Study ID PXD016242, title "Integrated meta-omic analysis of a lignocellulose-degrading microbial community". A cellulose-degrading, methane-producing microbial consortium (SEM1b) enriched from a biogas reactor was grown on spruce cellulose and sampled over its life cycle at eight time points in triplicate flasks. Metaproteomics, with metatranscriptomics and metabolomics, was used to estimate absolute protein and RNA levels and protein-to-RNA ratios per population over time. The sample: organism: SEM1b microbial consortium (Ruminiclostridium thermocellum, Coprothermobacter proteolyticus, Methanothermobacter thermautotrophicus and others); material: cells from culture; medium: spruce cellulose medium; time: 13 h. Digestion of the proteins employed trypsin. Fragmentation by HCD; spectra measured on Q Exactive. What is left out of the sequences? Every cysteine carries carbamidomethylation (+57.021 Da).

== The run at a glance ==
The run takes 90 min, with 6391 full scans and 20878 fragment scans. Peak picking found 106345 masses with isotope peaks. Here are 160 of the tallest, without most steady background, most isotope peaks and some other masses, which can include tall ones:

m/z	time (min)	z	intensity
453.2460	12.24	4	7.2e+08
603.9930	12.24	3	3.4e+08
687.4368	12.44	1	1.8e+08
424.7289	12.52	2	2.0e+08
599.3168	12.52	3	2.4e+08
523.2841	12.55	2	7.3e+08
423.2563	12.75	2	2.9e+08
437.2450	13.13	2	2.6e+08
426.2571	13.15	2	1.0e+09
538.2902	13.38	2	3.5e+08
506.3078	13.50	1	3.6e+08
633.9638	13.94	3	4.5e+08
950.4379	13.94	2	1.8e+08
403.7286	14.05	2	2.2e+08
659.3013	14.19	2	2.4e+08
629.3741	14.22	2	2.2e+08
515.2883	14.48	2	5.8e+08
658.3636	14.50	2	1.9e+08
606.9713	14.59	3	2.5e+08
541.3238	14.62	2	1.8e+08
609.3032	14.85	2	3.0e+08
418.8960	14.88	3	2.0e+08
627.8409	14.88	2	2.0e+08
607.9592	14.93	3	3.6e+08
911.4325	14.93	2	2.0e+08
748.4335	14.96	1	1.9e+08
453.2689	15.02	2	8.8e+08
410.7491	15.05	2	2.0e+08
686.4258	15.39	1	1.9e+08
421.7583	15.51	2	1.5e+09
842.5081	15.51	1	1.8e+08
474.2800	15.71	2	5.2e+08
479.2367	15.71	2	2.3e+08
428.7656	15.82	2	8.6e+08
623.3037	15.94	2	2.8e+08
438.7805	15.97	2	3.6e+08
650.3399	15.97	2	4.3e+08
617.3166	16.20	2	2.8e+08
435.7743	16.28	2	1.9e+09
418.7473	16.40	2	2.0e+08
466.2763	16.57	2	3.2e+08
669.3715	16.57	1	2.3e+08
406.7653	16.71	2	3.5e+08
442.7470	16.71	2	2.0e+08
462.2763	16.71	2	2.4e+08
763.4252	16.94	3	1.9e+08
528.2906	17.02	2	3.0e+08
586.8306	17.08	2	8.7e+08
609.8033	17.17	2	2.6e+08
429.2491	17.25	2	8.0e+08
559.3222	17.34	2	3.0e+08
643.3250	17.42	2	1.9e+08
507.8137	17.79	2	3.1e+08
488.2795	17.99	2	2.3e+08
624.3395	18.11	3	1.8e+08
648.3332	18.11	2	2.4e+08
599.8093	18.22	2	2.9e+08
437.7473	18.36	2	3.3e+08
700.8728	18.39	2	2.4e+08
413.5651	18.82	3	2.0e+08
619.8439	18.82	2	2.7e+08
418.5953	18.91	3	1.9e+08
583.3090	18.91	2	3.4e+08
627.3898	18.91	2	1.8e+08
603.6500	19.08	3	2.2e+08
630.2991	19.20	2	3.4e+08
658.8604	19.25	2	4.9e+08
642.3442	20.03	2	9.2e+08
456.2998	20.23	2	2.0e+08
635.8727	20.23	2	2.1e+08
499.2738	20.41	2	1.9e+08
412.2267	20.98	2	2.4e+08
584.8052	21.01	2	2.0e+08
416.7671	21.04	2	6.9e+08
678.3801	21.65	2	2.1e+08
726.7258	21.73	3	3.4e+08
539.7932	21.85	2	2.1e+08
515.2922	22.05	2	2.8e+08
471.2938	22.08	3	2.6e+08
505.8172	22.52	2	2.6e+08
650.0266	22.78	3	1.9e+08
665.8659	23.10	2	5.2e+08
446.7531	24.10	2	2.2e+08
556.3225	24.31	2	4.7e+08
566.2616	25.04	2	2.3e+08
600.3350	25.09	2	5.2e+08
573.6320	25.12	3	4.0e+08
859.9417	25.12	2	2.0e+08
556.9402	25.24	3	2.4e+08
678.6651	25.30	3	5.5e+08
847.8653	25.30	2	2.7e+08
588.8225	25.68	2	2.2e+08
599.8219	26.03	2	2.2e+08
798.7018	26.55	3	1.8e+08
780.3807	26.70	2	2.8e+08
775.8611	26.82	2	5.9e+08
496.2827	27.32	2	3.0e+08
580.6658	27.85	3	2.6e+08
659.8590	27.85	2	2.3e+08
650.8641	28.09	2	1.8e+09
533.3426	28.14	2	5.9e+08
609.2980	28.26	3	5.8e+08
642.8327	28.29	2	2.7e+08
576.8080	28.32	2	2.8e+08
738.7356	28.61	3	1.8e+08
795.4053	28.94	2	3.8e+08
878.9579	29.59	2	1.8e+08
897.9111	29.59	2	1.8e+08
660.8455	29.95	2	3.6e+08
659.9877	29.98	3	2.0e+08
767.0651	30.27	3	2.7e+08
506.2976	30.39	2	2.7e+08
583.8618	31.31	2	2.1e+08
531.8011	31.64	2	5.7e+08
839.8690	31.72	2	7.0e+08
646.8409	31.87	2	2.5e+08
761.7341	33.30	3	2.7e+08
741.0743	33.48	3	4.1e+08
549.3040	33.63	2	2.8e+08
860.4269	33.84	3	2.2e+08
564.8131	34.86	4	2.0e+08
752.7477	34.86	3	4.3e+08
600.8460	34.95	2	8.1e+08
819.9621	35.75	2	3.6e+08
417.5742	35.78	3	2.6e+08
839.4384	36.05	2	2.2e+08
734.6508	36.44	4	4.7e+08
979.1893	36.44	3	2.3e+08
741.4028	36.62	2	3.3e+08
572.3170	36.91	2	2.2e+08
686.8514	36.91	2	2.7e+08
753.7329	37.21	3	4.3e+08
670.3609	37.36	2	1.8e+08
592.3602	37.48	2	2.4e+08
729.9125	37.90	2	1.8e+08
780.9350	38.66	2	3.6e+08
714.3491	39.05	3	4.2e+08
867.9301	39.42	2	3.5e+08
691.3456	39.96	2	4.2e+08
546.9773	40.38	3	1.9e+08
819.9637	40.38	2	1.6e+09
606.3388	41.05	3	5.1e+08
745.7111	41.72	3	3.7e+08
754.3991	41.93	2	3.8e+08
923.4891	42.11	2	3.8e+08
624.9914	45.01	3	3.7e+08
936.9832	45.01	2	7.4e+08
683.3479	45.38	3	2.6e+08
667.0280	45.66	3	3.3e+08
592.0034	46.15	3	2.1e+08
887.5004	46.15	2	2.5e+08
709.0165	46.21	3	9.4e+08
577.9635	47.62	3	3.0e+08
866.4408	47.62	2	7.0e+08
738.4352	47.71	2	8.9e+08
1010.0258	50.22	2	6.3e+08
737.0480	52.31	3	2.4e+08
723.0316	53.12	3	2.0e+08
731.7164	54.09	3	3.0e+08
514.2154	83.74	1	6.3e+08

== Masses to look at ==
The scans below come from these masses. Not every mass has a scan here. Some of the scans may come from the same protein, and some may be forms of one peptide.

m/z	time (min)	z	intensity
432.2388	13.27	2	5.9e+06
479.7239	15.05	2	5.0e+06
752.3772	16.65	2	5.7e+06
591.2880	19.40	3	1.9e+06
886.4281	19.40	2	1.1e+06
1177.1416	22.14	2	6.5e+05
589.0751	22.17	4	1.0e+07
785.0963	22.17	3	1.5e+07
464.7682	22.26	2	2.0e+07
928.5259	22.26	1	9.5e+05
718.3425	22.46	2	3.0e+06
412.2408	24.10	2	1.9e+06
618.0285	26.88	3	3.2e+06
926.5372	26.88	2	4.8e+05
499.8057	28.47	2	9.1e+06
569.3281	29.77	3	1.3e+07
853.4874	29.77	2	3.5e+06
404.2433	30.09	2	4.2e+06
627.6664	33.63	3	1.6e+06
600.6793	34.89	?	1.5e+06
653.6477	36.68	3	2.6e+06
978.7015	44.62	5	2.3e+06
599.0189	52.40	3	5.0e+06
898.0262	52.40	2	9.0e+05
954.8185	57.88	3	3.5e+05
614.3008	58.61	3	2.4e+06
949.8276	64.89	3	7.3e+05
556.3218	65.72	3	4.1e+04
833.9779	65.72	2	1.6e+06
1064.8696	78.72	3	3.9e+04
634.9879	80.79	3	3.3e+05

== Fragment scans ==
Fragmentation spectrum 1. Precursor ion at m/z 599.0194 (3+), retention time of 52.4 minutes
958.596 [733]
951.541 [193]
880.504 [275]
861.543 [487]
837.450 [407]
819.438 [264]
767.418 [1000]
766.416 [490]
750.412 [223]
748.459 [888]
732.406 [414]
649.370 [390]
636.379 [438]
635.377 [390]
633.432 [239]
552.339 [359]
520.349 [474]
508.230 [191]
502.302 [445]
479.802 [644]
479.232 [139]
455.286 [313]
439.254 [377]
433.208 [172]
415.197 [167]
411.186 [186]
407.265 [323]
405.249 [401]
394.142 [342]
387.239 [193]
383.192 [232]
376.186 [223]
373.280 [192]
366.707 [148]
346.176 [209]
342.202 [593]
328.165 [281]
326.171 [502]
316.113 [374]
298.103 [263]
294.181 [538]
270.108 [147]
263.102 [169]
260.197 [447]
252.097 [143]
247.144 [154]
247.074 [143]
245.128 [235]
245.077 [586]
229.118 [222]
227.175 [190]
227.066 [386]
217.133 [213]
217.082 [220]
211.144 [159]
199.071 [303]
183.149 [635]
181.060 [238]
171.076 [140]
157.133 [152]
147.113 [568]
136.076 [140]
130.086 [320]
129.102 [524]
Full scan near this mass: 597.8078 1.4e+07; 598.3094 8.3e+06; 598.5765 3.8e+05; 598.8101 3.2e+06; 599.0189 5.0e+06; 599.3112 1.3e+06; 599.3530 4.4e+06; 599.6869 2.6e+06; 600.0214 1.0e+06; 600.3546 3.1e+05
Peak identities: [(147.113, "y1+ +K"), (294.181, "y2+ +F"), (407.265, "y3+ +L"), (520.349, "y4+ +L"), (633.432, "y5+ +L"), (748.459, "y6+ +D"), (861.543, "y7+ +I"), (958.596, "y8+ +P"), (479.802, "y8++"), (405.249, "b3+ +KLY"), (502.302, "b4+ +P"), (649.370, "b5+ +F"), (750.412, "b6+ +T"), (837.450, "b7+ +S"), (129.102, "y1-H2O+"), (130.086, "y1-NH3+"), (387.239, "b3-H2O+"), (732.406, "b6-H2O+"), (366.707, "b6-H2O++"), (819.438, "b7-H2O+"), (326.171, "PID internal"), (328.165, "PFT-H2O internal"), (342.202, "IDL internal"), (346.176, "PFT internal"), (433.208, "PFTS internal"), (439.254, "PIDL internal"), (455.286, "IDLL internal"), (552.339, "PIDLL internal"), (136.076, "imm Y")]
Proposed sequence: KLYPFTSPIDLLLFK, firm
Likely co-fragmented peptide: EDALMDFLLK (2+), giving b2+ 245.077, y2+ 260.197, b3+ 316.113, y3+ 373.280, y5+ 635.377, y6+ 766.416

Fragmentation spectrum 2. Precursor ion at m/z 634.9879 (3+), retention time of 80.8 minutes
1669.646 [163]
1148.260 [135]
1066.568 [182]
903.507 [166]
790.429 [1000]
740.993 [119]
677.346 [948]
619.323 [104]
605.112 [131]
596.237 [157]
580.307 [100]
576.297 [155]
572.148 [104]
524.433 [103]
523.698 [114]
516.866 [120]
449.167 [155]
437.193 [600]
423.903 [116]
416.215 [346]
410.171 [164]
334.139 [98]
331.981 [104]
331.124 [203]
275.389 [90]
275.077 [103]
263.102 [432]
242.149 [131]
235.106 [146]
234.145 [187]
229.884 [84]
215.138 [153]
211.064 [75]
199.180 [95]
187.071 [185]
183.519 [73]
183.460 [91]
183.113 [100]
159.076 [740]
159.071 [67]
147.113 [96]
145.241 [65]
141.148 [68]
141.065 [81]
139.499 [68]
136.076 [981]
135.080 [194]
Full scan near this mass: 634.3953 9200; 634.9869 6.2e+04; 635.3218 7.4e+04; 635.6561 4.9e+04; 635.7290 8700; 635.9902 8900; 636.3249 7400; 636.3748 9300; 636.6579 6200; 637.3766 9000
Peak identities: no assignments
Proposed sequence: not identified

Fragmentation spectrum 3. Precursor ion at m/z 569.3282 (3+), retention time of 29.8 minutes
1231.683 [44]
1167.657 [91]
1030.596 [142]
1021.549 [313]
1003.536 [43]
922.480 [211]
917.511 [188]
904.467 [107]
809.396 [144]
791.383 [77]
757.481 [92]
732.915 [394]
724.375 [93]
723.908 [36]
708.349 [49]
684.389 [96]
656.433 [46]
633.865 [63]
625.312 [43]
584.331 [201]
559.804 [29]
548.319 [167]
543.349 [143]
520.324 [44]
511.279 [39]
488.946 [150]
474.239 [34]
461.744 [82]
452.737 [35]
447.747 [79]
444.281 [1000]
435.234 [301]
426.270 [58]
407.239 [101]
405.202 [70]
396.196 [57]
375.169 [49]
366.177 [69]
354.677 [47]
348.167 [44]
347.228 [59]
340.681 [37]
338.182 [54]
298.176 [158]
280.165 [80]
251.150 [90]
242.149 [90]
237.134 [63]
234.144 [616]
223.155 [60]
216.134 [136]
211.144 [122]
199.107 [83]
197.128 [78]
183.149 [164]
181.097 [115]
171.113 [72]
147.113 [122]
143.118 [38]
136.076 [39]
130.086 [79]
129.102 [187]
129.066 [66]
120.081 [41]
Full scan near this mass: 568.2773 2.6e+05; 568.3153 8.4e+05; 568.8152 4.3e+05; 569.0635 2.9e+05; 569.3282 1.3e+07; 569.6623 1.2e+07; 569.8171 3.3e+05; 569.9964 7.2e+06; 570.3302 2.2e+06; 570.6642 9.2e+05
Peak identities: [(147.113, "y1+ +K"), (234.144, "y2+ +S"), (347.228, "y3+ +I"), (444.281, "y4+ +P"), (543.349, "y5+ +V"), (656.433, "y6+ +I"), (757.481, "y7+ +T"), (917.511, "y8+ +C"), (1030.596, "y9+ +I"), (1167.657, "y10+ +H"), (584.331, "y10++"), (633.865, "y11++ +V"), (684.389, "y12++ +T"), (732.915, "y13++ +P"), (488.946, "y13+++"), (129.066, "b2+ +AG"), (242.149, "b3+ +L"), (129.102, "y1-H2O+"), (130.086, "y1-NH3+"), (216.134, "y2-H2O+"), (426.270, "y4-H2O+"), (723.908, "y13-H2O++"), (143.118, "GL-CO internal"), (171.113, "GL internal"), (181.097, "PT-H2O internal"), (183.149, "LP-CO internal"), (197.128, "VP internal"), (199.107, "PT internal"), (211.144, "LP internal"), (223.155, "HI-CO internal"), (237.134, "VH internal"), (251.150, "HI internal"), (280.165, "PTV-H2O internal"), (298.176, "PTV internal"), (338.182, "TVH internal"), (375.169, "ICT internal"), (435.234, "PTVH internal"), (474.239, "CTIV internal"), (548.319, "PTVHI internal"), (708.349, "PTVHIC internal")]
Proposed sequence: AGLPTVHICTIVPISK, firm

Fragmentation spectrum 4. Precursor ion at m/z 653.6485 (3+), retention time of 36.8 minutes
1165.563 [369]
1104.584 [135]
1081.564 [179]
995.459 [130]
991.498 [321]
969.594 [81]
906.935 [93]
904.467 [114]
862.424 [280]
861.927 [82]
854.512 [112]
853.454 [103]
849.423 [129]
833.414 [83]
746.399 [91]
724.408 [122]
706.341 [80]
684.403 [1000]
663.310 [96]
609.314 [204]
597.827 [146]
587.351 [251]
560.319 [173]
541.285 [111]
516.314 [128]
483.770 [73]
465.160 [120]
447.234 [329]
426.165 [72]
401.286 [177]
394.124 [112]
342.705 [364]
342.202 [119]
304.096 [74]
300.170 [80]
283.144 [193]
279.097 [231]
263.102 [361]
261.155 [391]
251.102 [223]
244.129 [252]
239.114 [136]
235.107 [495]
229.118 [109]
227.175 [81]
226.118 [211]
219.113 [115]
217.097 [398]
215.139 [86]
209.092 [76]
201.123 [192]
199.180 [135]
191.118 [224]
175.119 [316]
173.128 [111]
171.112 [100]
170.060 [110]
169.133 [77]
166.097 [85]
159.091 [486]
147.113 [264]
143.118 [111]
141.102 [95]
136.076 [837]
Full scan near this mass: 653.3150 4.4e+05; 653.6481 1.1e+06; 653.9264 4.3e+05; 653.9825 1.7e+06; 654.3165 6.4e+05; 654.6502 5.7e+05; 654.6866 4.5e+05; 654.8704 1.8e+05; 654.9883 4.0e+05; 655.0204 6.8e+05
Peak identities: [(147.113, "y1+ +K"), (261.155, "y2+ +N"), (447.234, "y3+ +W"), (560.319, "y4+ +L"), (746.399, "y5+ +W"), (904.467, "y7+ +GT"), (991.498, "y8+ +S"), (1104.584, "y9+ +I"), (263.102, "b2+ +FD"), (426.165, "b3+ +Y"), (244.129, "y2-NH3+"), (235.107, "a2+"), (394.124, "DYD internal"), (465.160, "DYDA internal"), (136.076, "imm Y"), (159.091, "imm W")]
Proposed sequence: FDYDADKISGTWLWNK, firm

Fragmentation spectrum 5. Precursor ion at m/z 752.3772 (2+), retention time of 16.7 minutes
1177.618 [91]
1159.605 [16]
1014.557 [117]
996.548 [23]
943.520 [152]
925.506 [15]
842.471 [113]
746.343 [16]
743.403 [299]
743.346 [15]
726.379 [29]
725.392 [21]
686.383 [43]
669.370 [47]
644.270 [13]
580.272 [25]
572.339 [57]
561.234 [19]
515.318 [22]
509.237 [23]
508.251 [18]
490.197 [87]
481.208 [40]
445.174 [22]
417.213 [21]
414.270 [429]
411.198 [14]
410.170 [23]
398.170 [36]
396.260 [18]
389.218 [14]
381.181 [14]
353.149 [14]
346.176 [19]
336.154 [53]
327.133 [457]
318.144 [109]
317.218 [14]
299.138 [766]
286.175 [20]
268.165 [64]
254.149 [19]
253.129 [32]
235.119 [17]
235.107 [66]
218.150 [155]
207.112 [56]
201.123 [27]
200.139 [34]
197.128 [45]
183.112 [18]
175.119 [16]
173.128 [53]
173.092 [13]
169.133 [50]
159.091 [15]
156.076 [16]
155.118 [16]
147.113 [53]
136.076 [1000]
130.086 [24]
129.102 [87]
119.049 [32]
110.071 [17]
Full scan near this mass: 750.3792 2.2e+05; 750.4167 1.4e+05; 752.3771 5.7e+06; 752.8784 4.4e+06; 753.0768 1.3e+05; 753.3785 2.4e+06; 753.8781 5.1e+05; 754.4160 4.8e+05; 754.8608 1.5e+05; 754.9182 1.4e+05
Peak identities: [(147.113, "y1+ +K"), (218.150, "y2+ +A"), (317.218, "y3+ +V"), (414.270, "y4+ +P"), (515.318, "y5+ +T"), (572.339, "y6+ +G"), (686.383, "y7+ +N"), (743.403, "y8+ +G"), (842.471, "y9+ +V"), (943.520, "y10+ +T"), (1014.557, "y11+ +A"), (1177.618, "y12+ +Y"), (327.133, "b2+ +YY"), (490.197, "b3+ +Y"), (561.234, "b4+ +A"), (129.102, "y1-H2O+"), (130.086, "y1-NH3+"), (200.139, "y2-H2O+"), (201.123, "y2-NH3+"), (396.260, "y4-H2O+"), (725.392, "y8-H2O+"), (726.379, "y8-NH3+"), (925.506, "y10-H2O+"), (996.548, "y11-H2O+"), (1159.605, "y12-H2O+"), (644.270, "b5-H2O+"), (299.138, "a2+"), (169.133, "PV-CO internal"), (173.092, "AT internal"), (197.128, "PV internal"), (207.112, "YA-CO internal"), (235.107, "YA internal"), (268.165, "PVA internal"), (318.144, "YAT-H2O internal"), (336.154, "YAT internal"), (398.170, "YYA internal"), (136.076, "imm Y")]
Proposed sequence: YYYATVGNGTPVAK, firm

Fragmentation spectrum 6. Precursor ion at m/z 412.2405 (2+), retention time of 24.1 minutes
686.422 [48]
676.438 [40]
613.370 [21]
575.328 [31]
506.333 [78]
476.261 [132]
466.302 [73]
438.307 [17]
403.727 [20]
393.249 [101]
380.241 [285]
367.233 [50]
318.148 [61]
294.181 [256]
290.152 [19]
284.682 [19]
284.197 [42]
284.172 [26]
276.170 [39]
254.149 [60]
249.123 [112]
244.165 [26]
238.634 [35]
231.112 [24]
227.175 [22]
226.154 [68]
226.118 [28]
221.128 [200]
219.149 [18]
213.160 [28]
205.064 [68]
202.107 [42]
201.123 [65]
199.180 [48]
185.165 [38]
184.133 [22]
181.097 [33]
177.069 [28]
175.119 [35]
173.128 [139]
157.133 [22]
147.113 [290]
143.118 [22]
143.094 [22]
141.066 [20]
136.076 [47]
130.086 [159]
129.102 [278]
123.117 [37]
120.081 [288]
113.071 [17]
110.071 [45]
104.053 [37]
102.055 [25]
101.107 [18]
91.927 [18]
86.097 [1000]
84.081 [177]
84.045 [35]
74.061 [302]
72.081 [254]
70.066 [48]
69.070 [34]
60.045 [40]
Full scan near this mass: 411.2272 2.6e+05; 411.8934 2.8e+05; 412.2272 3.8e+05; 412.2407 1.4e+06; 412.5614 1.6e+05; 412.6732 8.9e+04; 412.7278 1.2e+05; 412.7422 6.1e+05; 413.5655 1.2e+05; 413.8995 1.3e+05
Peak identities: [(147.113, "y1+ +K"), (294.181, "y2+ +F"), (393.249, "y3+ +V"), (506.333, "y4+ +L"), (676.438, "y6+ +GL"), (205.064, "b2+ +M[Oxidation]G"), (318.148, "b3+ +L"), (129.102, "y1-H2O+"), (130.086, "y1-NH3+"), (276.170, "y2-H2O+"), (141.066, "b2-CH4SO+"), (254.149, "b3-CH4SO+"), (367.233, "b4-CH4SO+"), (466.302, "b5-CH4SO+"), (613.370, "b6-CH4SO+"), (177.069, "a2+"), (290.152, "a3+"), (380.241, "prec-CH4SO++"), (403.727, "prec-NH3++"), (185.165, "LV-CO internal"), (199.180, "LL-CO internal"), (213.160, "LV internal"), (227.175, "LL internal"), (284.197, "GLL internal"), (72.081, "imm V"), (84.081, "imm K-NH3"), (86.097, "imm L/I"), (101.107, "imm K"), (104.053, "imm M"), (120.081, "imm F")]
Proposed sequence: M[Oxidation]GLLVFK, firm

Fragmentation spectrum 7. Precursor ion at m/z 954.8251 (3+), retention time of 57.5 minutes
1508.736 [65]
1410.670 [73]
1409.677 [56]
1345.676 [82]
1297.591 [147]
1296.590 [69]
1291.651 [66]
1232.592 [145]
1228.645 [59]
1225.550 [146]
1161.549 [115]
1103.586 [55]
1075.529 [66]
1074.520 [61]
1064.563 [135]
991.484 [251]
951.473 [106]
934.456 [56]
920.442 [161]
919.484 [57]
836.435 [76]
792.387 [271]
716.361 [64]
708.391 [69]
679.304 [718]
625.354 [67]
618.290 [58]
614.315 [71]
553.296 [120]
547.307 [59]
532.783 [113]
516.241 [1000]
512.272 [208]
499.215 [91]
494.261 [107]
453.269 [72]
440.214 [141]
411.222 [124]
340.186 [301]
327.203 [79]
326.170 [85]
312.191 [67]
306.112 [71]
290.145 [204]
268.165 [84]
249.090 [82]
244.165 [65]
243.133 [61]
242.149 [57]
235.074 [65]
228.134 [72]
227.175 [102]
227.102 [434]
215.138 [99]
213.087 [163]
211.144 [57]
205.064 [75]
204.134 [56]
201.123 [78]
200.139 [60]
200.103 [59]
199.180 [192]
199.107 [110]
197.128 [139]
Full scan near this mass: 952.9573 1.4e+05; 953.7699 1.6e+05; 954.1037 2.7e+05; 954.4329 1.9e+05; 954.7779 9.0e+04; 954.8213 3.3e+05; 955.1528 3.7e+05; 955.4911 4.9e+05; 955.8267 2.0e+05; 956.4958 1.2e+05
Peak identities: [(290.145, "y2+ +DR"), (516.241, "y4+ +PE"), (679.304, "y5+ +Y"), (792.387, "y6+ +I"), (920.442, "y7+ +Q"), (991.484, "y8+ +A"), (1225.550, "y10+ +SM[Oxidation]"), (1296.590, "y11+ +A"), (1409.677, "y12+ +L"), (227.175, "b2+ +IL"), (453.269, "b4+ +PE"), (499.215, "y4-NH3+"), (1074.520, "y9-CH4SO+"), (1161.549, "y10-CH4SO+"), (1232.592, "y11-CH4SO+"), (1345.676, "y12-CH4SO+"), (1508.736, "y13-CH4SO+"), (199.180, "a2+"), (197.128, "PV internal"), (199.107, "TP internal"), (200.103, "AQ internal"), (200.139, "NL-CO internal"), (211.144, "LP internal"), (215.138, "EI-CO internal"), (227.102, "PE internal"), (228.134, "NL internal"), (235.074, "SM[Oxidation] internal"), (242.149, "QI internal"), (243.133, "EI internal"), (306.112, "ASM[Oxidation] internal"), (326.170, "PVE internal"), (340.186, "LPE internal"), (411.222, "PEIA internal"), (440.214, "PVEN internal"), (512.272, "PEIAT internal"), (553.296, "PVENL internal"), (716.361, "PVENLY internal"), (1075.529, "y9-CH4SO+ 13C"), (1410.670, "y12+ 13C")]
Proposed sequence: ILPEIATPVENLYLASM[Oxidation]AQIYPEDR, good

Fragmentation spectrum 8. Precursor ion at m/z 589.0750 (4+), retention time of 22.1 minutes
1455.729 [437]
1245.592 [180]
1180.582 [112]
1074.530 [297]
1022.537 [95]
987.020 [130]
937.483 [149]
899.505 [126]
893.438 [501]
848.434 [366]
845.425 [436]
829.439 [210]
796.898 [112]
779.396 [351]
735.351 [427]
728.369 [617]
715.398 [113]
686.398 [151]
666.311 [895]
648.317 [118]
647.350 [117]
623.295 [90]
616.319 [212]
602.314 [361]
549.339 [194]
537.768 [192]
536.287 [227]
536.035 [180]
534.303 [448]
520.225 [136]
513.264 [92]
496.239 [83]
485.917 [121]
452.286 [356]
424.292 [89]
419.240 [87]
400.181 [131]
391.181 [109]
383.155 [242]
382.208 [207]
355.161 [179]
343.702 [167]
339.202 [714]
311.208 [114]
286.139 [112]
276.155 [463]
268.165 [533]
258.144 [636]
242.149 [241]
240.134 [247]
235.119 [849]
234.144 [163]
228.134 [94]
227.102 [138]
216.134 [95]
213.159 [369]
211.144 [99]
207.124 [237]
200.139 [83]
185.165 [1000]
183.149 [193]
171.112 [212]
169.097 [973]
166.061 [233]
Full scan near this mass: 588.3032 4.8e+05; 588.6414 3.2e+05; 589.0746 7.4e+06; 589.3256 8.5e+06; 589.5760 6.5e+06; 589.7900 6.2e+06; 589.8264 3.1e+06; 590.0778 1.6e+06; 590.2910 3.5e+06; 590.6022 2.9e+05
Peak identities: [(276.155, "y2+ +EK"), (391.181, "y3+ +D"), (520.225, "y4+ +E"), (648.317, "y5+ +K"), (735.351, "y6+ +S"), (848.434, "y7+ +L"), (1074.530, "y9+ +PE"), (537.768, "y9++"), (1245.592, "y11+ +GN"), (623.295, "y11++"), (1455.729, "y13+ +PL"), (728.369, "y13++"), (485.917, "y13+++"), (796.898, "y14++ +H"), (845.425, "y15++ +P"), (937.483, "y17++ +AI"), (987.020, "y18++ +V"), (1022.537, "y19++ +A"), (536.035, "y20++++ +P"), (213.159, "b2+ +IV"), (258.144, "y2-H2O+"), (185.165, "a2+"), (242.149, "AVA internal"), (268.165, "VPA internal"), (339.202, "PAVA internal"), (382.208, "PLGN internal"), (419.240, "AIPH internal"), (452.286, "PAVAI internal"), (549.339, "PAVAIP internal"), (616.319, "PHPLGN internal"), (536.287, "y20++++ 13C")]
Proposed sequence: IVPAVAIPHPLGNPELSKEDEK, firm

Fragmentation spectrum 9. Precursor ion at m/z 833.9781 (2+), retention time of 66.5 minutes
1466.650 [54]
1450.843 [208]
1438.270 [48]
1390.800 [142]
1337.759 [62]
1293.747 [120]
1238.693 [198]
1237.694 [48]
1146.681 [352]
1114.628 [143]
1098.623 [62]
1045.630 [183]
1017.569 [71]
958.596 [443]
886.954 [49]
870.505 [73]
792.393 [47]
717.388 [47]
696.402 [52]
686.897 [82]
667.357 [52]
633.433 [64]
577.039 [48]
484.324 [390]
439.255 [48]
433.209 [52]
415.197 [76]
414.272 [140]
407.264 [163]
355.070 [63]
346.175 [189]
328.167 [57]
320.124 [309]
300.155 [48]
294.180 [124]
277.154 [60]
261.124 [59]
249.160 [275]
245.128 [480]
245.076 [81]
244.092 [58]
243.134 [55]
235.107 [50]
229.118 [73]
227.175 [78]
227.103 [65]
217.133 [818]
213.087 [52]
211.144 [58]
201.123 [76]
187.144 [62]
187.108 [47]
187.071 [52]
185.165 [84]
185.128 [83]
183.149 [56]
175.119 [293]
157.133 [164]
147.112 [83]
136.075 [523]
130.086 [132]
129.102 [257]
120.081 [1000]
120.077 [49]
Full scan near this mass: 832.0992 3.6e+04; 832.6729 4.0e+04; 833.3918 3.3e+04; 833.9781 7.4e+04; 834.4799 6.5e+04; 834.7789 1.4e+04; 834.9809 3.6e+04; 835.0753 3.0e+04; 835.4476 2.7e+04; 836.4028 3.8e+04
Compared with scan 1, the neutral mass is about 128.09 Da lighter. Shared peaks include that scan's y1+, y2+, y3+, y5+ and y8+. Moved by the same mass: scan 1's b3+ to 277.154 (b2+ here).
Peak identities: [(147.112, "y1+ +K"), (294.180, "y2+ +F"), (407.264, "y3+ +L"), (633.433, "y5+ +LL"), (958.596, "y8+ +PID"), (1045.630, "y9+ +S"), (1146.681, "y10+ +T"), (1293.747, "y11+ +F"), (1390.800, "y12+ +P"), (277.154, "b2+ +LY"), (129.102, "y1-H2O+"), (130.086, "y1-NH3+"), (686.897, "y12-H2O++"), (249.160, "a2+"), (328.167, "PFT-H2O internal"), (346.175, "PFT internal"), (433.209, "PFTS internal"), (439.255, "PIDL internal"), (120.081, "imm F"), (136.075, "imm Y")]
Proposed sequence: LYPFTSPIDLLLFK, firm

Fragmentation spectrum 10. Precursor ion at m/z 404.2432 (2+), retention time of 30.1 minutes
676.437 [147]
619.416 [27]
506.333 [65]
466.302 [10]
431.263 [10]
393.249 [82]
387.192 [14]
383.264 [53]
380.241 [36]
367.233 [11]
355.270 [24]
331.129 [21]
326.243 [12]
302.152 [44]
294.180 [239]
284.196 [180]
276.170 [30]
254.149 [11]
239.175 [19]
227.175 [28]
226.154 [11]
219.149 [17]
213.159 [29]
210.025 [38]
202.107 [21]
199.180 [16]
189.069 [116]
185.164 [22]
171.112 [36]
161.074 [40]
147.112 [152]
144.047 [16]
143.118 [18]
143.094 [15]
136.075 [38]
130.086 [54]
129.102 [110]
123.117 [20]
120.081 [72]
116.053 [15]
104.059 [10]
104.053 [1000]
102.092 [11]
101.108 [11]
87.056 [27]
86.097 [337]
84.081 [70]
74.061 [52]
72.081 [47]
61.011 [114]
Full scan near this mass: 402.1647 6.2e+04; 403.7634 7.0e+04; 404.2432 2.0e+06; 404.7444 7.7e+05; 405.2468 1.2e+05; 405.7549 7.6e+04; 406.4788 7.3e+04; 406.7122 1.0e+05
Relative to scan 6, the neutral mass is about 15.99 Da lighter. The peaks in common include scan 6's y1+, y2+, y3+, y4+ and y6+. Shifted by that mass: scan 6's b2+ to 189.069, b3+ to 302.152.
Peak identities: [(147.112, "y1+ +K"), (294.180, "y2+ +F"), (393.249, "y3+ +V"), (506.333, "y4+ +L"), (619.416, "y5+ +L"), (676.437, "y6+ +G"), (189.069, "b2+ +MG"), (302.152, "b3+ +L"), (129.102, "y1-H2O+"), (130.086, "y1-NH3+"), (276.170, "y2-H2O+"), (161.074, "a2+"), (143.118, "GL-CO internal"), (171.112, "GL internal"), (185.164, "LV-CO internal"), (199.180, "LL-CO internal"), (213.159, "LV internal"), (227.175, "LL internal"), (284.196, "GLL internal"), (326.243, "LLV internal"), (383.264, "GLLV internal"), (72.081, "imm V"), (84.081, "imm K-NH3"), (86.097, "imm L/I"), (101.108, "imm K"), (104.053, "imm M"), (120.081, "imm F")]
Proposed sequence: MGLLVFK, firm

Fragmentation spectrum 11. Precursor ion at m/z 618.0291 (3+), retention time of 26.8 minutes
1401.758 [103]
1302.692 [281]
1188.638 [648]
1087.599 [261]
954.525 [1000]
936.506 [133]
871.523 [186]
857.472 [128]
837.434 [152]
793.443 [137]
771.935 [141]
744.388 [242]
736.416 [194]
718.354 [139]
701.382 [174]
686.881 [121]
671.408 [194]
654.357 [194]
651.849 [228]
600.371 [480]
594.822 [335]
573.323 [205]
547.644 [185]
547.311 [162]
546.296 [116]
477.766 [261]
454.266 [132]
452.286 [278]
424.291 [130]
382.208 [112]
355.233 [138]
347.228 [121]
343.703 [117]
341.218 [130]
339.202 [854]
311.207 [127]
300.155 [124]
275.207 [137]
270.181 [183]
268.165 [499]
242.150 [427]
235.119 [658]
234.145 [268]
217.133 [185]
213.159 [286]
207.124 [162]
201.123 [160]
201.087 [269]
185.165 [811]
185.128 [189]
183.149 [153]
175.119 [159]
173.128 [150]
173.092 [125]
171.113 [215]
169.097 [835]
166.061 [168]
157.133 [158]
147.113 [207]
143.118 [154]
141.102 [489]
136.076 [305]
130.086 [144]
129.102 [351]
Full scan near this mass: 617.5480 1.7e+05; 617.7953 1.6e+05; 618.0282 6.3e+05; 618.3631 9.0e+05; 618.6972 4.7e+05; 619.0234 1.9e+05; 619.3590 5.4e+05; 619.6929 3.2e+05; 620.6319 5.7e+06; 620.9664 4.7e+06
Relative to scan 8, the neutral mass is about 501.21 Da lighter. Shared peaks include that scan's b2+. Moved by the same mass: that scan's y5+ to 147.113 (y1+ here), y6+ to 234.145 (y2+ here), y7+ to 347.228 (y3+ here), y9+ to 573.323 (y5+ here), y11+ to 744.388 (y7+ here).
Peak identities: [(147.113, "y1+ +K"), (234.145, "y2+ +S"), (347.228, "y3+ +L"), (573.323, "y5+ +PE"), (744.388, "y7+ +GN"), (857.472, "y8+ +L"), (954.525, "y9+ +P"), (477.766, "y9++"), (546.296, "y10++ +H"), (1188.638, "y11+ +P"), (594.822, "y11++"), (686.881, "y13++ +AI"), (736.416, "y14++ +V"), (771.935, "y15++ +A"), (547.311, "y16+++ +P"), (213.159, "b2+ +IV"), (129.102, "y1-H2O+"), (130.086, "y1-NH3+"), (936.506, "y9-H2O+"), (185.165, "a2+"), (242.150, "AVA internal"), (268.165, "VPA internal"), (339.202, "PAVA internal"), (355.233, "AVAI internal"), (382.208, "PLGN internal"), (452.286, "PAVAI internal"), (547.644, "y16+++ 13C")]
Proposed sequence: IVPAVAIPHPLGNPELSK, firm

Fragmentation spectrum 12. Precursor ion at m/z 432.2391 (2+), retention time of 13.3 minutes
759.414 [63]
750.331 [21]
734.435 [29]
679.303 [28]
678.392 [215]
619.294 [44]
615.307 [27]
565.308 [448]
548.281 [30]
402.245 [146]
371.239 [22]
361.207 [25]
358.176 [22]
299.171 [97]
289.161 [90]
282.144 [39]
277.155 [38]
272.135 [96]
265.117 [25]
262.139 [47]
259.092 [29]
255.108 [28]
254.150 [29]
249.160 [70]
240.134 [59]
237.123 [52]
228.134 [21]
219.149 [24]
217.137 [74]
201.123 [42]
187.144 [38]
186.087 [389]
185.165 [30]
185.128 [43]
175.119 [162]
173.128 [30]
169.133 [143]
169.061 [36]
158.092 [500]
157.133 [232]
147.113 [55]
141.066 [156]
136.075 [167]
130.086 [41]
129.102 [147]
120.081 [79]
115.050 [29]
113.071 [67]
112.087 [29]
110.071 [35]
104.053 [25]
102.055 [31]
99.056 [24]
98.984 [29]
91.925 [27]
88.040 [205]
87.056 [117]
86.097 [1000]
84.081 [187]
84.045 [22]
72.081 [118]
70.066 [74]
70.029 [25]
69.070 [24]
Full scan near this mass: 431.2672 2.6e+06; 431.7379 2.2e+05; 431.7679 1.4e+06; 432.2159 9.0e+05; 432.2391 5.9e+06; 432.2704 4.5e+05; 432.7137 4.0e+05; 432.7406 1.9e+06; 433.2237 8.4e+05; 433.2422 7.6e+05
Peak identities: [(175.119, "y1+ +R"), (289.161, "y2+ +N"), (402.245, "y3+ +I"), (565.308, "y4+ +Y"), (678.392, "y5+ +I"), (186.087, "b2+ +NA"), (299.171, "b3+ +I"), (272.135, "y2-NH3+"), (548.281, "y4-NH3+"), (169.061, "b2-NH3+"), (282.144, "b3-NH3+"), (87.056, "a1+"), (158.092, "a2+"), (157.133, "AI-CO internal"), (185.128, "AI internal"), (228.134, "IN internal"), (249.160, "IY-CO internal"), (277.155, "IY internal"), (86.097, "imm L/I"), (112.087, "imm R-NH3"), (136.075, "imm Y")]
Proposed sequence: NAIYINR, firm

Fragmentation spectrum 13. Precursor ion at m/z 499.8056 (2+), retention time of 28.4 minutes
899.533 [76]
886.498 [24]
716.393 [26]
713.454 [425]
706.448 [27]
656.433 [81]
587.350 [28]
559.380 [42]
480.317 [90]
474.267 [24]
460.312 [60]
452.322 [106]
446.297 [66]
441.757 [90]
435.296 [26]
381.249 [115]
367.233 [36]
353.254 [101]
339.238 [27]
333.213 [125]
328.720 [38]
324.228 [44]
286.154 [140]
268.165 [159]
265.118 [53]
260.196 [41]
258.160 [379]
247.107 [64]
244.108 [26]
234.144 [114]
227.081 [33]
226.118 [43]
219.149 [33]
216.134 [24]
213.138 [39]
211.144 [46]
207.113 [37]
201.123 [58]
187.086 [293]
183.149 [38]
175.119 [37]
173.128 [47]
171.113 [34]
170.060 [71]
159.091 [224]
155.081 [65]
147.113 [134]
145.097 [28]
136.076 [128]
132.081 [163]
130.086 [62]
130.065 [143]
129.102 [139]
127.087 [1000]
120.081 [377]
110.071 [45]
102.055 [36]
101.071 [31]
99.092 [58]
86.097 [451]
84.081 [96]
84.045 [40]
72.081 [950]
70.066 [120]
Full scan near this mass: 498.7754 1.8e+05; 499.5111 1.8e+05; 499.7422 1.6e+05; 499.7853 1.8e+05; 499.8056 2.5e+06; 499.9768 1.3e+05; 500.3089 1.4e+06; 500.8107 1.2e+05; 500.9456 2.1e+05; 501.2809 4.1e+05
Peak identities: [(147.113, "y1+ +K"), (234.144, "y2+ +S"), (333.213, "y3+ +V"), (446.297, "y4+ +L"), (559.380, "y5+ +L"), (656.433, "y6+ +P"), (328.720, "y6++"), (713.454, "y7+ +G"), (899.533, "y8+ +W"), (286.154, "b2+ +VW"), (129.102, "y1-H2O+"), (130.086, "y1-NH3+"), (216.134, "y2-H2O+"), (441.757, "y8-NH3++"), (258.160, "a2+"), (127.087, "GP-CO internal"), (155.081, "GP internal"), (183.149, "PL-CO internal"), (211.144, "PL internal"), (244.108, "WG internal"), (268.165, "GPL internal"), (324.228, "PLL internal"), (381.249, "GPLL internal"), (70.066, "imm P"), (72.081, "imm V"), (84.081, "imm K-NH3"), (86.097, "imm L/I"), (159.091, "imm W")]
Proposed sequence: VWGPLLVSK, firm
Likely co-fragmented peptide: LGLELGEIR (2+), giving b2+ 171.113, y1+ 175.119, y4+ 474.267, y5+ 587.350, y6+ 716.393, y8+ 886.498

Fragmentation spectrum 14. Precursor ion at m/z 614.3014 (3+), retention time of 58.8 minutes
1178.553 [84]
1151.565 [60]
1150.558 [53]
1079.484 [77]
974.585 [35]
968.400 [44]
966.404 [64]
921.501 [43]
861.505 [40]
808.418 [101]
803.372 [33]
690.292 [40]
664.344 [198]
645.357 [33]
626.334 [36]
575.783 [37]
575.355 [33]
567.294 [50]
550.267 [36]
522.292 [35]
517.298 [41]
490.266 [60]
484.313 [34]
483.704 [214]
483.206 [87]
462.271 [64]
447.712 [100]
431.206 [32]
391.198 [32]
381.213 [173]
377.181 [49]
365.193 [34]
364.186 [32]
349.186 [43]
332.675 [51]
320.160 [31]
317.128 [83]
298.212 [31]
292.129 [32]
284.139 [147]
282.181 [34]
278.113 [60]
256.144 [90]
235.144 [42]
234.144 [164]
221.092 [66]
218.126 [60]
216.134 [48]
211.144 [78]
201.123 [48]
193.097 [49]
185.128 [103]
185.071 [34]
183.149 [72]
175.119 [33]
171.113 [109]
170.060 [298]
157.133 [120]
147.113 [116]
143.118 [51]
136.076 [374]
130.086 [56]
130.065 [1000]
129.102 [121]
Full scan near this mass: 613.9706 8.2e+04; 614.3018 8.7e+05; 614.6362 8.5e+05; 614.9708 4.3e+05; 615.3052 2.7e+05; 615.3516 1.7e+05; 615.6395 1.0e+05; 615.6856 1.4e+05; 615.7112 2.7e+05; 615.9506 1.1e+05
Peak identities: [(147.113, "y1+ +K"), (234.144, "y2+ +S"), (1151.565, "y10+"), (185.128, "b2+ +LA"), (803.372, "b7+"), (1079.484, "b9+ +EF"), (1178.553, "b10+ +V"), (129.102, "y1-H2O+"), (130.086, "y1-NH3+"), (216.134, "y2-H2O+"), (201.123, "y4-NH3++"), (256.144, "b5-H2O++"), (157.133, "a2+"), (1150.558, "a10+")]
Proposed sequence: LADKTCNEFVN[Deamidated]ELASK at M+1, tentative; alternatively LADKTCNEFVNELASK at M+2, speculative
Deamidation and a 13C precursor both add about 1 Da.

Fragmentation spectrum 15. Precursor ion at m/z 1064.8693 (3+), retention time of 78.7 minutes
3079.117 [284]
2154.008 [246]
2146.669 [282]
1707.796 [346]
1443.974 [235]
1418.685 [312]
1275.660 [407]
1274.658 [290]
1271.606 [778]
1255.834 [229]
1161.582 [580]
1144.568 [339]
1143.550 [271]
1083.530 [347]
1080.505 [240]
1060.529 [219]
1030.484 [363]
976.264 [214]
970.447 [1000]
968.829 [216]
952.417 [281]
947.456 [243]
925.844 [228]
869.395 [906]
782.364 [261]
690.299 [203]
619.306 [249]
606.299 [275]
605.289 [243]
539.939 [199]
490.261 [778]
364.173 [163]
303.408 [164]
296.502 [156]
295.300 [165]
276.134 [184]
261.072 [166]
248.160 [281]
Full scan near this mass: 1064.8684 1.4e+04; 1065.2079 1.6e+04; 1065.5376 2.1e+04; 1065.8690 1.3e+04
Peak identities: [(248.160, "y2+ +TK"), (619.306, "y5+ +ENQ"), (782.364, "y6+ +Y"), (869.395, "y7+ +S"), (970.447, "y8+ +T"), (1083.530, "y9+ +I"), (1271.606, "y11+ +ST"), (1418.685, "y12+ +F"), (490.261, "b4+"), (605.289, "b5+ +D"), (1161.582, "b10+"), (1274.658, "b11+ +I"), (1030.484, "b9-H2O+"), (1143.550, "b10-H2O+"), (1144.568, "b10-NH3+"), (276.134, "FQ internal"), (1275.660, "b11+ 13C")]
Proposed sequence: ITFQDIQDSLILVSNSFSTITSYENQTK, good

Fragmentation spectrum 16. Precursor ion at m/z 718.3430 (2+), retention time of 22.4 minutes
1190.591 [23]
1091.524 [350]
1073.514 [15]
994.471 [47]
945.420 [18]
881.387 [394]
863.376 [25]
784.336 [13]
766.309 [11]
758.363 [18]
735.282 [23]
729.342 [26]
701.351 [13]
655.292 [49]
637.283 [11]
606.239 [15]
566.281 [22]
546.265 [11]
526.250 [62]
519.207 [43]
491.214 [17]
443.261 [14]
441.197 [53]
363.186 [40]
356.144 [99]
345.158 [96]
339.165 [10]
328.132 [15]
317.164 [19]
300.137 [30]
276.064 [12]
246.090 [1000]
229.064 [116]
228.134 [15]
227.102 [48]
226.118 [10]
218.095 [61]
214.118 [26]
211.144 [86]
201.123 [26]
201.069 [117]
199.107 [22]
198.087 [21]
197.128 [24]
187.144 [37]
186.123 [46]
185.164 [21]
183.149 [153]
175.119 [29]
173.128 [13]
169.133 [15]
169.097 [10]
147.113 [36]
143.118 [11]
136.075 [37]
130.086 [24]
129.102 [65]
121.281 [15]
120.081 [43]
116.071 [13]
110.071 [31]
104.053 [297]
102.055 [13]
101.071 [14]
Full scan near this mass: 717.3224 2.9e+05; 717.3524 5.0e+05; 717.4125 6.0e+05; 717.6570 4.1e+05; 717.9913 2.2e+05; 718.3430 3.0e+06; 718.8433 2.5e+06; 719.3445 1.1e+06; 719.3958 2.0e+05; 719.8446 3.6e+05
Peak identities: [(147.113, "y1+ +K"), (363.186, "y3+ +SE"), (526.250, "y4+ +Y"), (655.292, "y5+ +E"), (784.336, "y6+ +E"), (881.387, "y7+ +P"), (441.197, "y7++"), (994.471, "y8+ +L"), (1091.524, "y9+ +P"), (546.265, "y9++"), (1190.591, "y10+ +V"), (246.090, "b2+ +MN"), (345.158, "b3+ +V"), (129.102, "y1-H2O+"), (130.086, "y1-NH3+"), (637.283, "y5-H2O+"), (863.376, "y7-H2O+"), (229.064, "b2-NH3+"), (328.132, "b3-NH3+"), (218.095, "a2+"), (317.164, "a3+"), (169.133, "VP-CO internal"), (183.149, "PL-CO internal"), (186.123, "NV-CO internal"), (197.128, "VP internal"), (199.107, "PE-CO internal"), (211.144, "PL internal"), (214.118, "NV internal"), (227.102, "PE internal"), (356.144, "PEE internal"), (519.207, "PEEY internal"), (566.281, "PLPEE internal"), (606.239, "PEEYS internal"), (729.342, "PLPEEY internal"), (735.282, "PEEYSE internal"), (102.055, "imm E"), (104.053, "imm M"), (136.075, "imm Y")]
Proposed sequence: MNVPLPEEYSEK, firm

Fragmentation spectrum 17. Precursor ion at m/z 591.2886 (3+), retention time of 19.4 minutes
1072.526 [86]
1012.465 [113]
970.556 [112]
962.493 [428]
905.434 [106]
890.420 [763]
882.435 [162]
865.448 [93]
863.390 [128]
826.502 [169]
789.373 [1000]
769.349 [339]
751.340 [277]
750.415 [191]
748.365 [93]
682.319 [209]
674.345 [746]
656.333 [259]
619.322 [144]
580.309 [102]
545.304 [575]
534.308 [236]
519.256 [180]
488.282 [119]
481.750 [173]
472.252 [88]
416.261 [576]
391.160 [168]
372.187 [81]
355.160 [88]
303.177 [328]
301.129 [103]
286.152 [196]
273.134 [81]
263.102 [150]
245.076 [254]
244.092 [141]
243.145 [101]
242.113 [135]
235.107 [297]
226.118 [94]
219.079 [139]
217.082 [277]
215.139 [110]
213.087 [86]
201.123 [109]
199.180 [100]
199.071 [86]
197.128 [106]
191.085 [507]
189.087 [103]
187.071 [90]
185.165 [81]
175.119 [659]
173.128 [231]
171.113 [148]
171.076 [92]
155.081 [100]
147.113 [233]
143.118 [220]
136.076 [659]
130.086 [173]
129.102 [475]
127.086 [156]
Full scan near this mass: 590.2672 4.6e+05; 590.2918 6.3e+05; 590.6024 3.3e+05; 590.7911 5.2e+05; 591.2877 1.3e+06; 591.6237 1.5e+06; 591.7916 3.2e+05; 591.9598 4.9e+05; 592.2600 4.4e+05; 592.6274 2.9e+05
Peak identities: [(175.119, "y1+ +R"), (303.177, "y2+ +Q"), (416.261, "y3+ +I"), (545.304, "y4+ +E"), (674.345, "y5+ +E"), (789.373, "y6+ +D"), (890.420, "y7+ +T"), (243.145, "b2+ +KN"), (372.187, "b3+ +E"), (519.256, "b4+ +F"), (682.319, "b5+ +Y"), (769.349, "b6+ +S"), (882.435, "b7+ +L"), (286.152, "y2-NH3+"), (656.333, "y5-H2O+"), (1072.526, "y9-H2O+"), (226.118, "b2-NH3+"), (355.160, "b3-NH3+"), (751.340, "b6-H2O+"), (173.128, "SL-CO internal"), (189.087, "TD-CO internal"), (197.128, "LT-H2O internal"), (199.071, "TD-H2O internal"), (201.123, "SL internal"), (215.139, "LT internal"), (217.082, "TD internal"), (244.092, "NE internal"), (245.076, "DE internal"), (391.160, "NEF internal"), (136.076, "imm Y")]
Proposed sequence: KNEFYSLTDEEIQR, firm
Likely co-fragmented peptide: EGMDEMEALR (2+), giving b2+ 187.071, y4+ 488.282, y5+ 619.322, y6+ 748.365, y7+ 863.390

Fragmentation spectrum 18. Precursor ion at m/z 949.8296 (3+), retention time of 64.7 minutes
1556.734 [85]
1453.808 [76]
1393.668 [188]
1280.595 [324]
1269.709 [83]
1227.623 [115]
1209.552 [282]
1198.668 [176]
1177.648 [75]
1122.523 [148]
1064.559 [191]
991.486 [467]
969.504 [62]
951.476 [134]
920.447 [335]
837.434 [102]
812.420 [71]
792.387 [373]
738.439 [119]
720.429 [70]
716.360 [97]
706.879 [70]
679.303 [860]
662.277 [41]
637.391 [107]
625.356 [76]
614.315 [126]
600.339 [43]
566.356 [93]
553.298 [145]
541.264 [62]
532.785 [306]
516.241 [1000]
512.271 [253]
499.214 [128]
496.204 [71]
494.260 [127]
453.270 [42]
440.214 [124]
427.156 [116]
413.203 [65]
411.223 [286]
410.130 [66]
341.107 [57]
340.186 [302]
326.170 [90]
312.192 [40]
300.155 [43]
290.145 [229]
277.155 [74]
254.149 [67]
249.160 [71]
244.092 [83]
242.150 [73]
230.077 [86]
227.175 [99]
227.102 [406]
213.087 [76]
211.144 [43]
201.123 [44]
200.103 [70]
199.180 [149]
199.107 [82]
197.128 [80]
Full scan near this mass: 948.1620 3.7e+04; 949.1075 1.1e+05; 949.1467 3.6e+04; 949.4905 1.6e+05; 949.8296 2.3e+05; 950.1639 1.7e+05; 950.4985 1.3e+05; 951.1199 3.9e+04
Peak identities: [(290.145, "y2+ +DR"), (516.241, "y4+ +PE"), (679.303, "y5+ +Y"), (792.387, "y6+ +I"), (920.447, "y7+ +Q"), (991.486, "y8+ +A"), (1122.523, "y9+ +M"), (1209.552, "y10+ +S"), (1280.595, "y11+ +A"), (1393.668, "y12+ +L"), (1556.734, "y13+ +Y"), (227.175, "b2+ +IL"), (453.270, "b4+ +PE"), (566.356, "b5+ +I"), (637.391, "b6+ +A"), (738.439, "b7+ +T"), (1177.648, "b11+"), (499.214, "y4-NH3+"), (662.277, "y5-NH3+"), (720.429, "b7-H2O+"), (199.180, "a2+"), (197.128, "PV internal"), (199.107, "TP internal"), (200.103, "AQ internal"), (211.144, "LP internal"), (227.102, "PE internal"), (242.150, "QI internal"), (244.092, "EN internal"), (249.160, "LY-CO internal"), (277.155, "LY internal"), (326.170, "PVE internal"), (340.186, "LPE internal"), (411.223, "PEIA internal"), (440.214, "PVEN internal"), (512.271, "PEIAT internal"), (553.298, "PVENL internal"), (716.360, "PVENLY internal")]
Proposed sequence: ILPEIATPVENLYLASMAQIYPEDR at M+1, firm

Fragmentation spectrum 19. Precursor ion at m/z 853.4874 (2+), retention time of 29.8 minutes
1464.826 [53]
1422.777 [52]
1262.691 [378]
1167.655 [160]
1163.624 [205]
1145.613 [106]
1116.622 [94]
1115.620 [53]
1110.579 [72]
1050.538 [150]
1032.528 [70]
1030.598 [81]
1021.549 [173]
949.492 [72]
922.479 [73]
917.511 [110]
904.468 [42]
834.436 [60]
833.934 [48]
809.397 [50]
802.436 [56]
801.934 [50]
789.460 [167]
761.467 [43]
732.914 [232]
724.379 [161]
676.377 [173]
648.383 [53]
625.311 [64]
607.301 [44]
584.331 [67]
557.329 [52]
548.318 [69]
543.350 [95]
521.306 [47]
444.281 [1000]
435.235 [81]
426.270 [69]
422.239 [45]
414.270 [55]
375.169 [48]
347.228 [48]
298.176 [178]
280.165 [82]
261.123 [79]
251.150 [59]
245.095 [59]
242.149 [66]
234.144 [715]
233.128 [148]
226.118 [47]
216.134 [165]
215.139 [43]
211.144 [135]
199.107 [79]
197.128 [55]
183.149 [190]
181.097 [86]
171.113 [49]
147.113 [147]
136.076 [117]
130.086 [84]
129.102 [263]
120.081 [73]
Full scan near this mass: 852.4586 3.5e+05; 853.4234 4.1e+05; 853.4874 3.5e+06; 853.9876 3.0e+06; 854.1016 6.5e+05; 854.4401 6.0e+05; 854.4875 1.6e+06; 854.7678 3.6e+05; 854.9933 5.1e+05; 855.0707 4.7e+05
The same neutral mass as scan 3, at another charge and at about the same time. Shared peaks include scan 3's y3+, y4+, y5+, y8+, y9+, y10+, y10++ and y13++.
Peak identities: [(147.113, "y1+ +K"), (234.144, "y2+ +S"), (347.228, "y3+ +I"), (444.281, "y4+ +P"), (543.350, "y5+ +V"), (917.511, "y8+ +CTI"), (1030.598, "y9+ +I"), (1167.655, "y10+ +H"), (584.331, "y10++"), (1464.826, "y13+ +PTV"), (732.914, "y13++"), (242.149, "b3+ +AGL"), (676.377, "b7+"), (789.460, "b8+ +I"), (949.492, "b9+ +C"), (1050.538, "b10+ +T"), (1163.624, "b11+ +I"), (1262.691, "b12+ +V"), (129.102, "y1-H2O+"), (130.086, "y1-NH3+"), (216.134, "y2-H2O+"), (426.270, "y4-H2O+"), (422.239, "b5-H2O+"), (521.306, "b6-H2O+"), (1032.528, "b10-H2O+"), (1145.613, "b11-H2O+"), (648.383, "a7+"), (761.467, "a8+"), (171.113, "GL internal"), (181.097, "PT-H2O internal"), (183.149, "LP-CO internal"), (197.128, "VP internal"), (199.107, "PT internal"), (211.144, "LP internal"), (215.139, "TI internal"), (251.150, "HI internal"), (280.165, "PTV-H2O internal"), (298.176, "PTV internal"), (375.169, "ICT internal"), (435.235, "PTVH internal"), (548.318, "PTVHI internal")]
Proposed sequence: AGLPTVHICTIVPISK, firm

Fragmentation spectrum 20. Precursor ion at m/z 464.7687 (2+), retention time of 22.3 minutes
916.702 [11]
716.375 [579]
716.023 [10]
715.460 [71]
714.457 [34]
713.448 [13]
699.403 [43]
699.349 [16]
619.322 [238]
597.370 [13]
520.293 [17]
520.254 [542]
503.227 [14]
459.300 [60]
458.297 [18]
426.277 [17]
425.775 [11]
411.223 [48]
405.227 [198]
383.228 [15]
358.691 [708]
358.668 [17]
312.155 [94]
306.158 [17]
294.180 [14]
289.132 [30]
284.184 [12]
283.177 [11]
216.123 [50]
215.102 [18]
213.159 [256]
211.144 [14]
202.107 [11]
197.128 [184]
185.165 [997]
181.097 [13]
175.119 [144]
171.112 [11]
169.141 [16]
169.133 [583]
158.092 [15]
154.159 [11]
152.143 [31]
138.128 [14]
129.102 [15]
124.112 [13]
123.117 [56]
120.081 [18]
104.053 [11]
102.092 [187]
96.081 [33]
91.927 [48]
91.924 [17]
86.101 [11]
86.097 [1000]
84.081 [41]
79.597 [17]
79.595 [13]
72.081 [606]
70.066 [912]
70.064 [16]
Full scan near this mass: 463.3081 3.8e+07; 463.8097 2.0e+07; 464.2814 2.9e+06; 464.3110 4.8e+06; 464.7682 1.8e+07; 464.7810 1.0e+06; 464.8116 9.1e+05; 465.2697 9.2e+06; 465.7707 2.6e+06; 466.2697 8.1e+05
Peak identities: [(175.119, "y1+ +R"), (306.158, "y2+ +M"), (405.227, "y3+ +V"), (520.254, "y4+ +D"), (619.322, "y5+ +V"), (716.375, "y6+ +P"), (358.691, "y6++"), (213.159, "b2+ +VL"), (158.092, "y1-NH3+"), (289.132, "y2-NH3+"), (503.227, "y4-NH3+"), (699.349, "y6-NH3+"), (185.165, "a2+"), (169.133, "PV-CO internal"), (197.128, "PV internal"), (211.144, "LP internal"), (215.102, "VD internal"), (312.155, "PVD internal"), (411.223, "PVDV internal"), (70.066, "imm P"), (72.081, "imm V"), (86.097, "imm L/I"), (104.053, "imm M")]
Proposed sequence: VLPVDVMR, firm

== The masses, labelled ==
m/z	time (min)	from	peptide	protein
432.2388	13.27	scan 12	NAIYINR	Amine oxidase (A3DHC3)
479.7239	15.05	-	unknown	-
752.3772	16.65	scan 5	YYYATVGNGTPVAK	Glycine reductase complex component B subunit gamma (Selenoprotein PB gamma) (B5Y746)
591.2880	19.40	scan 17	KNEFYSLTDEEIQR	Amine oxidase (A3DHC3)
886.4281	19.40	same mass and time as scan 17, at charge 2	KNEFYSLTDEEIQR	Amine oxidase (A3DHC3)
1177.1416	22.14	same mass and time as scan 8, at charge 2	IVPAVAIPHPLGNPELSKEDEK	Glycine reductase complex component B subunit gamma (Selenoprotein PB gamma) (B5Y746)
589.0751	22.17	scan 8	IVPAVAIPHPLGNPELSKEDEK	Glycine reductase complex component B subunit gamma (Selenoprotein PB gamma) (B5Y746)
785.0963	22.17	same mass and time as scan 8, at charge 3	IVPAVAIPHPLGNPELSKEDEK	Glycine reductase complex component B subunit gamma (Selenoprotein PB gamma) (B5Y746)
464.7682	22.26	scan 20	VLPVDVMR	Glycine reductase complex component B subunit gamma (Selenoprotein PB gamma) (B5Y746)
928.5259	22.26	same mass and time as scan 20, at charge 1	VLPVDVMR	Glycine reductase complex component B subunit gamma (Selenoprotein PB gamma) (B5Y746)
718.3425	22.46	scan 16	MNVPLPEEYSEK	Amine oxidase (A3DHC3)
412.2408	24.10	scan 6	M[Oxidation]GLLVFK	Amine oxidase (A3DHC3)
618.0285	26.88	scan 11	IVPAVAIPHPLGNPELSK	Glycine reductase complex component B subunit gamma (Selenoprotein PB gamma) (B5Y746)
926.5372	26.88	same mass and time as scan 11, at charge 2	IVPAVAIPHPLGNPELSK	Glycine reductase complex component B subunit gamma (Selenoprotein PB gamma) (B5Y746)
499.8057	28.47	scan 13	VWGPLLVSK	Amine oxidase (A3DHC3)
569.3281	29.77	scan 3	AGLPTVHICTIVPISK	Glycine reductase complex component B subunit gamma (Selenoprotein PB gamma) (B5Y746)
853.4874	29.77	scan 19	AGLPTVHICTIVPISK	Glycine reductase complex component B subunit gamma (Selenoprotein PB gamma) (B5Y746)
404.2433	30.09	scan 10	MGLLVFK	Amine oxidase (A3DHC3)
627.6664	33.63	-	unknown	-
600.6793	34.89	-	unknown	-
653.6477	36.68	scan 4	FDYDADKISGTWLWNK	Amine oxidase (A3DHC3)
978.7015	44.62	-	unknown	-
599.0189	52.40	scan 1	KLYPFTSPIDLLLFK	Amine oxidase (A3DHC3)
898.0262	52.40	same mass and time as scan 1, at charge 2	KLYPFTSPIDLLLFK	Amine oxidase (A3DHC3)
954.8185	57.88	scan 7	ILPEIATPVENLYLASM[Oxidation]AQIYPEDR	Amine oxidase (A3DHC3)
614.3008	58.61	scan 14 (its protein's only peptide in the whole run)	LADKTCNEFVN[Deamidated]ELASK at M+1 (only a guess)	fchA, if the peptide is right (rests on one peptide)
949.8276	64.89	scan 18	ILPEIATPVENLYLASMAQIYPEDR at M+1	Amine oxidase (A3DHC3)
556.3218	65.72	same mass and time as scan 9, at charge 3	LYPFTSPIDLLLFK	Amine oxidase (A3DHC3)
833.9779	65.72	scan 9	LYPFTSPIDLLLFK	Amine oxidase (A3DHC3)
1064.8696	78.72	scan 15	ITFQDIQDSLILVSNSFSTITSYENQTK	DNA topoisomerase (ATP-hydrolyzing) (A3DC64)
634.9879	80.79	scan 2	unknown	-

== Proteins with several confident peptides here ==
- Scans 1, 4, 6, 7, 9, 10, 12, 13, 16, 17 and 18: 9 peptides of Amine oxidase (Cthe_2149, A3DHC3, Acetivibrio thermocellus). These scans cover residues 83-104, 114-120, 151-175, 260-271, 335-348 and 388-412 of its 429 residues.
- Scans 3, 5, 8, 11, 19 and 20: 5 peptides of Glycine reductase complex component B subunit gamma (Selenoprotein PB gamma) (COPRO5265_0224, B5Y746, Coprothermobacter proteolyticus). These scans cover residues 288-295, 309-322, 365-380 and 387-408 of its 435 residues.